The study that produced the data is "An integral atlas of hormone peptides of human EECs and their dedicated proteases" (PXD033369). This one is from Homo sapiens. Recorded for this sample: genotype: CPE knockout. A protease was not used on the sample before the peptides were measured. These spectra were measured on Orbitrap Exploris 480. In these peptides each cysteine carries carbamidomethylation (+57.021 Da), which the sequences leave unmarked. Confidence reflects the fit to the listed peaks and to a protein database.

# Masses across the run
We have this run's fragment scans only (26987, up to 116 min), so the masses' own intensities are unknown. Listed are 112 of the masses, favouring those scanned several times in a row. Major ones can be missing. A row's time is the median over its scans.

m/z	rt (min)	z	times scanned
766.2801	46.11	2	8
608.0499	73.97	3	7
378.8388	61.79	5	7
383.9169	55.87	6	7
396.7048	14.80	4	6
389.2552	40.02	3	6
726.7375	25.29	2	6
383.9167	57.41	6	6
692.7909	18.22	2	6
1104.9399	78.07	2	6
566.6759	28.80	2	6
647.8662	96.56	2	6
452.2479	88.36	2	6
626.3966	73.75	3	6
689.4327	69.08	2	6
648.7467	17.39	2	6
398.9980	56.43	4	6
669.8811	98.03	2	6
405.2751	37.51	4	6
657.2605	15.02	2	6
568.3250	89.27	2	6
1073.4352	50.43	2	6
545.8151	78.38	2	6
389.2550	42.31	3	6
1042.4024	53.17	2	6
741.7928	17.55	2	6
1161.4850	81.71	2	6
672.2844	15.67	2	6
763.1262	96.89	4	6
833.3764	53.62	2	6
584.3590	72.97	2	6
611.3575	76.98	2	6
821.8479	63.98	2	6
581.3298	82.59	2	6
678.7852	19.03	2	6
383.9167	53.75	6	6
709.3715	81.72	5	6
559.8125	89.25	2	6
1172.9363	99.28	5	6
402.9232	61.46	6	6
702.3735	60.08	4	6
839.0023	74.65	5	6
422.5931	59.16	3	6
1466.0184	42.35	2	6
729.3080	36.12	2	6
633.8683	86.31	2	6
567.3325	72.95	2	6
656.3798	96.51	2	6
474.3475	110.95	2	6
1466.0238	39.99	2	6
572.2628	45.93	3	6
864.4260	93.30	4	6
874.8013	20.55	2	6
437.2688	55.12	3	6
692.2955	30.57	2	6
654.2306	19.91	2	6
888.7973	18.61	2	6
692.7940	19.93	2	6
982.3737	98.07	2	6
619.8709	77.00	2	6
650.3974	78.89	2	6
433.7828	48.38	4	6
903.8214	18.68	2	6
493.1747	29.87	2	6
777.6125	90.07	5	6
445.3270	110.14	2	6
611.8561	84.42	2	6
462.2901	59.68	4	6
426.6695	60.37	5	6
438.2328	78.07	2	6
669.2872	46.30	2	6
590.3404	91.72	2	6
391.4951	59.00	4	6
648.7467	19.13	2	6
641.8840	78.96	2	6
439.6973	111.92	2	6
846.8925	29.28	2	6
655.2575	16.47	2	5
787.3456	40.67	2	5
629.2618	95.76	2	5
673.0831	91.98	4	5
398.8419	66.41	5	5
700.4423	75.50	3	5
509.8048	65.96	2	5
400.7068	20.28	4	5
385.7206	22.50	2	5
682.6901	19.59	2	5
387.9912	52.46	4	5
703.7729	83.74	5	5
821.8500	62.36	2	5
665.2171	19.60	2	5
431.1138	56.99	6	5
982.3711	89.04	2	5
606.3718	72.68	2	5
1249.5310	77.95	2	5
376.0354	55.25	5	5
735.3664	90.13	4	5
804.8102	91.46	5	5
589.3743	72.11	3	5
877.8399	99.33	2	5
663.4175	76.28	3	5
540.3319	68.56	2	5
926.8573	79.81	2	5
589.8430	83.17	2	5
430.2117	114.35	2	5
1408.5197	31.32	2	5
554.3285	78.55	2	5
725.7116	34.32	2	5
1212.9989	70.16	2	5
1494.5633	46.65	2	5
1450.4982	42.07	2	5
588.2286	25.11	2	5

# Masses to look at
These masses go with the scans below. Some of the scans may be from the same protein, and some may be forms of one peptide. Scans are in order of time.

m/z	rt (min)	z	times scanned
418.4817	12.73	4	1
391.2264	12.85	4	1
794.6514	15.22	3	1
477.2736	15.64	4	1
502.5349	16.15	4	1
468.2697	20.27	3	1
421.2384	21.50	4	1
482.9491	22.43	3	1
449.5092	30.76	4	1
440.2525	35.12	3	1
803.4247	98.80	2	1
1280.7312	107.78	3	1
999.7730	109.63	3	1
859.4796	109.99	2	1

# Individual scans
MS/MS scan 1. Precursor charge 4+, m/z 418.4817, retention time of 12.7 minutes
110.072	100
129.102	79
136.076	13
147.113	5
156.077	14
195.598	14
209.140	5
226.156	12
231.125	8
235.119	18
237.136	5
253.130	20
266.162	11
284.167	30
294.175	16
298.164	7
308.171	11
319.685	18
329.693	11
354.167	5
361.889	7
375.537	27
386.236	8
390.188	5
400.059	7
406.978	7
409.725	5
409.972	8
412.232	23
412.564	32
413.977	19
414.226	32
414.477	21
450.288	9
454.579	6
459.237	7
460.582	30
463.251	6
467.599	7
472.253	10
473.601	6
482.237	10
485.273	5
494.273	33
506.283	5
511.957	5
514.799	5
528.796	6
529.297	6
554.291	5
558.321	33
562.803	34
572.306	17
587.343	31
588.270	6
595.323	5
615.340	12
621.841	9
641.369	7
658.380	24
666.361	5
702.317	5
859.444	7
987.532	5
Ion assignments: {"156.077": "y1", "253.130": "y2", "390.188": "y3", "195.598": "y3^2", "615.340": "y5", "308.171": "y5^2", "361.889": "y9^3", "459.237": "b4", "588.270": "b5", "702.317": "b6", "472.253": "b8^2", "528.796": "b9^2", "641.369": "b11^2", "473.601": "b12^3", "235.119": "y2-H2O", "463.251": "b8-H2O^2", "413.977": "p-H2O^4", "414.226": "p-NH3^4", "485.273": "int. ENKL", "110.072": "imm H", "414.477": "p-NH3^4 isotope", "529.297": "b9^2 isotope"}
Leading candidate: STRNENKLLPKHPH (firm)

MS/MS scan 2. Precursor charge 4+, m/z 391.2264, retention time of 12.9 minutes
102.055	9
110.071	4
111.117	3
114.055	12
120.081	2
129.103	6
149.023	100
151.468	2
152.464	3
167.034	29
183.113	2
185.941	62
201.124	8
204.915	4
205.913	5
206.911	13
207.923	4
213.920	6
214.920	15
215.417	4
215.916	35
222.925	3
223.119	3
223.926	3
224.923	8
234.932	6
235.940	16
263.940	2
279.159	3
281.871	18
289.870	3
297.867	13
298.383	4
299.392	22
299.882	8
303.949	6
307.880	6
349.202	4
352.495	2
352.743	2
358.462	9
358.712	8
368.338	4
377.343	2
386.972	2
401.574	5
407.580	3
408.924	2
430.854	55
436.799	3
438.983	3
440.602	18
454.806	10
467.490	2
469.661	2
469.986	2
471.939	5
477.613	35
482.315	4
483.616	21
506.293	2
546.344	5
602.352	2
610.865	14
Ion assignments: {"482.315": "y7^2", "546.344": "y8^2", "610.865": "y9^2", "407.580": "y9^3", "440.602": "y10^3", "483.616": "y11^3", "114.055": "b1", "602.352": "y9-NH3^2", "386.972": "p-NH3^4", "102.055": "imm E", "120.081": "imm F"}
Leading candidate: [Acetyl]-AEVEQKKKRTFR (good)

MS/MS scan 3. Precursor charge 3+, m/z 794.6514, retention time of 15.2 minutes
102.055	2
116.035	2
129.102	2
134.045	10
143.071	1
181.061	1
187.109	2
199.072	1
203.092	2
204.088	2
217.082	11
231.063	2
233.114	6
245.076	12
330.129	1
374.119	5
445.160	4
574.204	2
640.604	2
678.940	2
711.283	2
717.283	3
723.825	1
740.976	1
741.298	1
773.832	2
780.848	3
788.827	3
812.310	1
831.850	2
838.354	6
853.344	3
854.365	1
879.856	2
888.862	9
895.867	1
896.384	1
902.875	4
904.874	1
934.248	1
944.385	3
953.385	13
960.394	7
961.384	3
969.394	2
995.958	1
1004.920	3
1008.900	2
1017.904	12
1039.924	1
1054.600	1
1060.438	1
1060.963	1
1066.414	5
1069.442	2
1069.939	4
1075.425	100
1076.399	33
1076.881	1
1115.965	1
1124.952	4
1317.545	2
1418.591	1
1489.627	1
Ion assignments: {"134.045": "y1", "233.114": "y2", "904.874": "y17^2", "969.394": "y18^2", "1004.920": "y19^2", "1069.442": "y20^2", "245.076": "b2", "374.119": "b3", "445.160": "b4", "574.204": "b5", "780.848": "b15^2", "838.354": "b16^2", "902.875": "b17^2", "960.394": "b18^2", "1017.904": "b19^2", "1075.425": "b20^2", "1124.952": "b21^2", "116.035": "y1-H2O", "330.129": "y3-H2O", "895.867": "y17-H2O^2", "1060.438": "y20-H2O^2", "1008.900": "b19-H2O^2", "1066.414": "b20-H2O^2", "217.082": "a2", "231.063": "int. DD", "102.055": "imm E", "1069.939": "y20^2 isotope"}
Leading candidate: DEEAESATGKRAAEDDEDDDVD (firm)

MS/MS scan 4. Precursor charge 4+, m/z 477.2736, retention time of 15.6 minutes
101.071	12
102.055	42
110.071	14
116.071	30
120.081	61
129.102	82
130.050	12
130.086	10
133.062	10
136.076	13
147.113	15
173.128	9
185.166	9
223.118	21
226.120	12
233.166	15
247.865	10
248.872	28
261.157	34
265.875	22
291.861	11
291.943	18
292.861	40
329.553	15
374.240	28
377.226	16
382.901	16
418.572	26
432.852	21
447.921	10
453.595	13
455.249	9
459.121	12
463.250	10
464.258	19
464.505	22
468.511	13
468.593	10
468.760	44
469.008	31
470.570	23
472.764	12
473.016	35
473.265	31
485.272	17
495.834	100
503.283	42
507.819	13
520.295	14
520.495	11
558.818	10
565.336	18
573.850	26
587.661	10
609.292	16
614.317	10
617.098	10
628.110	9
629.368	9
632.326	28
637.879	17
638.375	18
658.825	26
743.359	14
Ion assignments: {"147.113": "y1", "261.157": "y2", "374.240": "y3", "503.283": "y4", "632.326": "y5", "129.102": "b2^2", "573.850": "b9^2", "382.901": "b9^3", "637.879": "b10^2", "130.086": "y1-NH3", "485.272": "y4-H2O", "614.317": "y5-H2O", "743.359": "y6-NH3", "507.819": "b8-NH3^2", "565.336": "b9-NH3^2", "629.368": "b10-NH3^2", "473.016": "p-NH3^4", "101.071": "imm Q", "102.055": "imm E", "136.076": "imm Y", "473.265": "p-NH3^4 isotope", "638.375": "b10^2 isotope"}
Leading candidate: KKIKEKYIDQEELNK (firm)

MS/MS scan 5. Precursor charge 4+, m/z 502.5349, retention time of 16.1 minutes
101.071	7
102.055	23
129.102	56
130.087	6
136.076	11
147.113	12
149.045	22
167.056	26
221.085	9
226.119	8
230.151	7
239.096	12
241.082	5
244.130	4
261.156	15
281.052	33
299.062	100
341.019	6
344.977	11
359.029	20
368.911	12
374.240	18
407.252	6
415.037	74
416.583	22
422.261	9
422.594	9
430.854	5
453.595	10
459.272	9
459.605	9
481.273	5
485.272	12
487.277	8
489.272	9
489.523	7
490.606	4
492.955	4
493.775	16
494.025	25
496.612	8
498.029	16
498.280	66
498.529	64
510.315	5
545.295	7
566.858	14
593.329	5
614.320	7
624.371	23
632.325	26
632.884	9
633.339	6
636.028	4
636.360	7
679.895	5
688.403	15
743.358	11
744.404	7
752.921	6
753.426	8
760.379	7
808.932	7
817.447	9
Relative to scan 4, this peptide measures about 101.05 Da heavier. Shared peaks include scan 4's y1, y2, y3 and y5. Shifted by that mass, divided by the ion's charge: that scan's b9^2 to 624.371 (b10^2 here), b9^3 to 416.583 (b10^3 here), b10^2 to 688.403 (b11^2 here).
Ion assignments: {"147.113": "y1", "261.156": "y2", "374.240": "y3", "632.325": "y5", "760.379": "y6", "593.329": "y14^3", "636.028": "y15^3", "230.151": "b2", "510.315": "b8^2", "566.858": "b9^2", "624.371": "b10^2", "416.583": "b10^3", "688.403": "b11^2", "459.272": "b11^3", "752.921": "b12^2", "817.447": "b13^2", "545.295": "b13^3", "129.102": "y1-H2O", "130.087": "y1-NH3", "244.130": "y2-NH3", "485.272": "y4-H2O", "614.320": "y5-H2O", "743.358": "y6-NH3", "679.895": "b11-NH3^2", "744.404": "b12-NH3^2", "808.932": "b13-NH3^2", "498.029": "p-H2O^4", "498.280": "p-NH3^4", "101.071": "imm Q", "102.055": "imm E", "136.076": "imm Y", "459.605": "b11^3 isotope", "498.529": "p-NH3^4 isotope", "636.360": "y15^3 isotope", "753.426": "b12^2 isotope"}
Leading candidate: TKKIKEKYIDQEELNK (firm)

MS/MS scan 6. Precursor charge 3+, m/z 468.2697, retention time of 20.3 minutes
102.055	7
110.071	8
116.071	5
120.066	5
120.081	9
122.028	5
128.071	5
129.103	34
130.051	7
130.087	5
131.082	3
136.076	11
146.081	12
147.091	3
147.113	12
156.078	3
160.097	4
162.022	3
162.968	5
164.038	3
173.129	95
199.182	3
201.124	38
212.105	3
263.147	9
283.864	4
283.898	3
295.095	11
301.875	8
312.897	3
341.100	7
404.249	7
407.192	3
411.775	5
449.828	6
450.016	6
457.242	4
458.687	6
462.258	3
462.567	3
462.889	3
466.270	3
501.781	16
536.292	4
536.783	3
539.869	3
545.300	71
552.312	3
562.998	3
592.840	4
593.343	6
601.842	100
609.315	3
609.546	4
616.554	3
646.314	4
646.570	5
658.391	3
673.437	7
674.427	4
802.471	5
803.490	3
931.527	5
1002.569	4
Ion assignments: {"147.113": "y1", "673.437": "y6", "802.471": "y7", "931.527": "y8", "466.270": "y8^2", "1002.569": "y9", "501.781": "y9^2", "545.300": "y10^2", "601.842": "y11^2", "658.391": "y12^2", "201.124": "b2", "129.103": "y1-H2O", "130.087": "y1-NH3", "536.292": "y10-H2O^2", "536.783": "y10-NH3^2", "592.840": "y11-H2O^2", "173.129": "a2", "462.258": "p-H2O^3", "102.055": "imm E", "593.343": "y11-H2O^2 isotope"}
Leading candidate: SLLSAEEAAKQKK (firm)

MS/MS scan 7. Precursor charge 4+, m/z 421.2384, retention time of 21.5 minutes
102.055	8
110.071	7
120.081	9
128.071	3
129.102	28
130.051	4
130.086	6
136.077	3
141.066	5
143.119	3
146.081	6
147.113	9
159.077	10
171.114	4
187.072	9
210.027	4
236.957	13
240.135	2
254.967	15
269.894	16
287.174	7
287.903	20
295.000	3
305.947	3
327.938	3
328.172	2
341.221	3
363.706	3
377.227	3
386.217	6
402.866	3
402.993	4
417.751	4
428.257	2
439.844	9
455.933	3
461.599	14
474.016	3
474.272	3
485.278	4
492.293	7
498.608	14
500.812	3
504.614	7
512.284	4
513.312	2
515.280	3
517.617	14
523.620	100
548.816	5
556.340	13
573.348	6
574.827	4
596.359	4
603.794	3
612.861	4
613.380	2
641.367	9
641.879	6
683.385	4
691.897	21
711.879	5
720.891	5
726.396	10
Ion assignments: {"147.113": "y1", "726.396": "y5", "363.706": "y5^2", "548.816": "y8^2", "612.861": "y9^2", "641.367": "y10^2", "691.897": "y11^2", "461.599": "y11^3", "504.614": "y12^3", "523.620": "y13^3", "171.114": "b2", "129.102": "y1-H2O", "130.086": "y1-NH3", "683.385": "y11-NH3^2", "143.119": "a2", "287.174": "int. TGK", "102.055": "imm E", "136.077": "imm Y"}
Leading candidate: LGETGKEKLPRYYK (firm)

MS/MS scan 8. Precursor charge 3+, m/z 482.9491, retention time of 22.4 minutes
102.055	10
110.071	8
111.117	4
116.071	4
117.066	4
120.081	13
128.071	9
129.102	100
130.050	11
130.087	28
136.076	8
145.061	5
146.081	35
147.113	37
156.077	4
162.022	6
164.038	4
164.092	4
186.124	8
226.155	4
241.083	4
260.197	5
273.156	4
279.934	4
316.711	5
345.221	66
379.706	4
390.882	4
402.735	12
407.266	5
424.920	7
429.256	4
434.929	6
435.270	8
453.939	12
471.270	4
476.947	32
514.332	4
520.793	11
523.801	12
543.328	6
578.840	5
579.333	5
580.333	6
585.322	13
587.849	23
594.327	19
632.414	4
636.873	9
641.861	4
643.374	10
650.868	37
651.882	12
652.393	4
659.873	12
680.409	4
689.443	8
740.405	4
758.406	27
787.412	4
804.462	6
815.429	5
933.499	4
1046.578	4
Ion assignments: {"147.113": "y1", "260.197": "y2", "407.266": "y3", "632.414": "y5", "316.711": "y5^2", "689.443": "y6", "345.221": "y6^2", "804.462": "y7", "402.735": "y7^2", "933.499": "y8", "1046.578": "y9", "523.801": "y9^2", "587.849": "y10^2", "434.929": "y11^3", "680.409": "y12^2", "453.939": "y12^3", "145.061": "b2", "273.156": "b3", "514.332": "b5", "643.374": "b6", "758.406": "b7", "379.706": "b7^2", "815.429": "b8", "520.793": "b10^2", "594.327": "b11^2", "650.868": "b12^2", "129.102": "y1-H2O", "130.087": "y1-NH3", "578.840": "y10-H2O^2", "579.333": "y10-NH3^2", "585.322": "b11-H2O^2", "641.861": "b12-H2O^2", "117.066": "a2", "476.947": "p-H2O^3", "186.124": "int. GK", "226.155": "int. PK", "102.055": "imm E", "120.081": "imm F"}
Leading candidate: SGKKLEDGPKFLK (firm)

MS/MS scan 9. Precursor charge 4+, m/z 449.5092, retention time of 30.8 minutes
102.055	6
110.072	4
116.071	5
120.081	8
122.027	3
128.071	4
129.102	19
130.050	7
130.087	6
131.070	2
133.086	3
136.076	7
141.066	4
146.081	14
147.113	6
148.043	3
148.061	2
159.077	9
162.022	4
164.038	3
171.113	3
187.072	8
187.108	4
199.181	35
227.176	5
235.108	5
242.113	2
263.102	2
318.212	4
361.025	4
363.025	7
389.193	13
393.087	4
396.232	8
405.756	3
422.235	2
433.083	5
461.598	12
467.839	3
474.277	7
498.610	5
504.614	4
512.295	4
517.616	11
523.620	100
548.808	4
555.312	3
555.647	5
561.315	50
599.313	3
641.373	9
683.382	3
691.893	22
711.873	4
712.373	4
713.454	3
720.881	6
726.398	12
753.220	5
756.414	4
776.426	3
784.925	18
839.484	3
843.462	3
Relative to scan 7, the neutral mass is about 113.08 Da heavier. Recurring here: scan 7's y1, y5, y8^2, y10^2, y11^2, y11^3, y12^3 and y13^3.
Ion assignments: {"147.113": "y1", "726.398": "y5", "839.484": "y6", "548.808": "y8^2", "641.373": "y10^2", "691.893": "y11^2", "461.598": "y11^3", "756.414": "y12^2", "504.614": "y12^3", "784.925": "y13^2", "523.620": "y13^3", "561.315": "y14^3", "227.176": "b2", "129.102": "y1-H2O", "130.087": "y1-NH3", "683.382": "y11-NH3^2", "776.426": "y13-NH3^2", "199.181": "a2", "141.066": "int. TG-H2O", "159.077": "int. TG", "171.113": "int. LG", "187.072": "int. GE", "102.055": "imm E", "136.076": "imm Y"}
Leading candidate: LLGETGKEKLPRYYK (firm)

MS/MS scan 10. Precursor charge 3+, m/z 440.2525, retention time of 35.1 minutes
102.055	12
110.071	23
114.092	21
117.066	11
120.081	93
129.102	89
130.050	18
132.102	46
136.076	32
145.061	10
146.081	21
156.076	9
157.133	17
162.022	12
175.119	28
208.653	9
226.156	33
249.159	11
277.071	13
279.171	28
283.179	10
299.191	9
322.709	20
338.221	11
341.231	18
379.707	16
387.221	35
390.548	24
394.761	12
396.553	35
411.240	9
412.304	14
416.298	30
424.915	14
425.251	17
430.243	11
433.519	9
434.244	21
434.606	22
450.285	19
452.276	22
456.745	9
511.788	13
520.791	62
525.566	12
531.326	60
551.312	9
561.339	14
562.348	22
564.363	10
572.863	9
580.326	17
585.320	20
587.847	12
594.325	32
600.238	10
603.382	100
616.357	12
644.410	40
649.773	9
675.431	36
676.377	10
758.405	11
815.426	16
Against scan 8, the neutral mass is about 128.09 Da lighter. Recurring here: that scan's b2, b7, b7^2, b8, b10^2 and b11^2. Shifted by that mass, divided by the ion's charge: scan 8's y2 to 132.102 (y1 here), y3 to 279.171 (y2 here), y6 to 561.339 (y5 here), y12^2 to 616.357 (y11^2 here), y12^3 to 411.240 (y11^3 here).
Ion assignments: {"132.102": "y1", "279.171": "y2", "561.339": "y5", "587.847": "y10^2", "616.357": "y11^2", "411.240": "y11^3", "145.061": "b2", "758.405": "b7", "379.707": "b7^2", "815.426": "b8", "456.745": "b9^2", "520.791": "b10^2", "594.325": "b11^2", "114.092": "y1-H2O", "249.159": "b5-NH3^2", "511.788": "b10-H2O^2", "585.320": "b11-H2O^2", "117.066": "a2", "434.244": "p-H2O^3", "283.179": "int. GPK", "430.243": "int. GPKF", "102.055": "imm E", "120.081": "imm F"}
Leading candidate: SGKKLEDGPKFL (firm)

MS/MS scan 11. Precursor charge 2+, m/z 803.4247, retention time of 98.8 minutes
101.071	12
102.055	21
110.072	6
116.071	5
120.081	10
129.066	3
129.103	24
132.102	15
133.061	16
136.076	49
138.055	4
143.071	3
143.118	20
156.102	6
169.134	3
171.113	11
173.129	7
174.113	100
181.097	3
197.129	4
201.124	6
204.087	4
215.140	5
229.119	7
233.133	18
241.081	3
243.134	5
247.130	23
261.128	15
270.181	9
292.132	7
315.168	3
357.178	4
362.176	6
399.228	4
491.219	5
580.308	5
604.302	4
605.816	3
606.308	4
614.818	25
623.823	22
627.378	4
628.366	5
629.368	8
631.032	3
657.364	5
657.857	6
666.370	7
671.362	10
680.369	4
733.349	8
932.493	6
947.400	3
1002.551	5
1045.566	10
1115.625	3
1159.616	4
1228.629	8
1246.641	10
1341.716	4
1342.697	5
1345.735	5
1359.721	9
Ion assignments: {"247.130": "y2", "1002.551": "y9", "1115.625": "y10", "1345.735": "y12", "261.128": "b2", "362.176": "b3", "491.219": "b4", "604.302": "b5", "733.349": "b6", "1045.566": "b9", "1159.616": "b10", "580.308": "b10^2", "1246.641": "b11", "623.823": "b11^2", "1359.721": "b12", "680.369": "b12^2", "229.119": "y2-H2O", "197.129": "b2-CH4SO", "1228.629": "b11-H2O", "614.818": "b11-H2O^2", "1341.716": "b12-H2O", "1342.697": "b12-NH3", "671.362": "b12-H2O^2", "233.133": "a2", "315.168": "int. LNS", "102.055": "imm E"}
Leading candidate: M[Oxidation]LTELEKALNSIID (firm)

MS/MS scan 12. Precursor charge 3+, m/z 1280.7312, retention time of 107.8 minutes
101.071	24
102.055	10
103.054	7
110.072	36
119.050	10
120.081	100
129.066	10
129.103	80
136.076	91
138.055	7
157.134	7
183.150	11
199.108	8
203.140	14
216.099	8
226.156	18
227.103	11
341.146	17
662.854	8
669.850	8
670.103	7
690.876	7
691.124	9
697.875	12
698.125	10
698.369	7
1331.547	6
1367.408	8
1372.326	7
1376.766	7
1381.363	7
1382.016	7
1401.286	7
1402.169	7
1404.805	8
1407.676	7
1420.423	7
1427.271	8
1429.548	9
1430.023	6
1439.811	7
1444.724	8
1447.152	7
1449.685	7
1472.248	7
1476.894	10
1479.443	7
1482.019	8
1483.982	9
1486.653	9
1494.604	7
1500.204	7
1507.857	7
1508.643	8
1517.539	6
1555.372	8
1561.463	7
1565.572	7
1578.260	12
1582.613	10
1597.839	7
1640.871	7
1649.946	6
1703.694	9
Ion assignments: -
Leading candidate: no confident match

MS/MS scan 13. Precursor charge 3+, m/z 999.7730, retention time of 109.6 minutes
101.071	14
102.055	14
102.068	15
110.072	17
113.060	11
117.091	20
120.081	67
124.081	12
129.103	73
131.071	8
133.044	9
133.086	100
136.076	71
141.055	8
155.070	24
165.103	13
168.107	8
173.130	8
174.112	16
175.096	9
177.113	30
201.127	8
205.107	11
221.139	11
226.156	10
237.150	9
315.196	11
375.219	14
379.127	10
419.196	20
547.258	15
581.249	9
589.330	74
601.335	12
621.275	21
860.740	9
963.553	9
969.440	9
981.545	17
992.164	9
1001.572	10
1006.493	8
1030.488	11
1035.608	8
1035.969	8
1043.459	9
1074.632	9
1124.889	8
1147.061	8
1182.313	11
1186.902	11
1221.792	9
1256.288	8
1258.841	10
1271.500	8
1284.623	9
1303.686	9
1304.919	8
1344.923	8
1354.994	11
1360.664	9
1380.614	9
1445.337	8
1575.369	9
Ion assignments: -
Leading candidate: none found

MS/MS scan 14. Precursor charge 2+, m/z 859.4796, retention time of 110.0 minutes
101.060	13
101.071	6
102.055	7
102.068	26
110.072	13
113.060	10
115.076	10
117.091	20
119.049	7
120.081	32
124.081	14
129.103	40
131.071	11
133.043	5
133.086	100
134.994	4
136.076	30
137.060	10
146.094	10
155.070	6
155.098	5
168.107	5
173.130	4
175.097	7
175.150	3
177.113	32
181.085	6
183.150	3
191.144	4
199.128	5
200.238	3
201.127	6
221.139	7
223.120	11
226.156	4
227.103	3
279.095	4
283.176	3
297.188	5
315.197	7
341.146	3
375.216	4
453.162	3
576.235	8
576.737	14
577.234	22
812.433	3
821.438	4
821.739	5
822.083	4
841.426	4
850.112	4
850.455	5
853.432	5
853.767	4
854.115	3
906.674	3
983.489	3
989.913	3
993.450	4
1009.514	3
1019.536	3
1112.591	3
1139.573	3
Ion assignments: -
Leading candidate: no peptide assigned

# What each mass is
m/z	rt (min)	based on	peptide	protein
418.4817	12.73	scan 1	STRNENKLLPKHPH	DSG2
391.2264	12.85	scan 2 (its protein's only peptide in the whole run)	[Acetyl]-AEVEQKKKRTFR	RPS15 (rests on one peptide)
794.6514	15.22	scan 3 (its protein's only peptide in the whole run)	DEEAESATGKRAAEDDEDDDVD	PTMA (rests on one peptide)
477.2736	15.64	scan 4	KKIKEKYIDQEELNK	HSP90AB1 (or a close relative)
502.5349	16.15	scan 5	TKKIKEKYIDQEELNK	HSP90AB1 (or a close relative)
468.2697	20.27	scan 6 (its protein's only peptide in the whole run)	SLLSAEEAAKQKK	SND1 (rests on one peptide)
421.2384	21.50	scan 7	LGETGKEKLPRYYK	RPS11
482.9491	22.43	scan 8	SGKKLEDGPKFLK	EEF1A1 (or a close relative)
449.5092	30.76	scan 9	LLGETGKEKLPRYYK	RPS11
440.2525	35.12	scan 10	SGKKLEDGPKFL	EEF1A1 (or a close relative)
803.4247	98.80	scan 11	M[Oxidation]LTELEKALNSIID	S100A8
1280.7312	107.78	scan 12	unassigned	-
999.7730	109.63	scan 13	unassigned	-
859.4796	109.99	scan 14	unassigned	-

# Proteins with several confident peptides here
- Scans 4 and 5: 2 peptides of Heat shock protein HSP 90-beta (HSP90AB1, P08238). These scans cover residues 269-284 of its 724 residues. Each could also come from a close relative.
- Scans 7 and 9: 2 peptides of Small ribosomal subunit protein uS17 (RPS11, P62280). These scans cover residues 24-38 of its 158 residues.
- Scans 8 and 10: 2 peptides of Elongation factor 1-alpha 1 (EEF1A1, P68104). These scans cover residues 383-395 of its 462 residues. Each could also come from a close relative.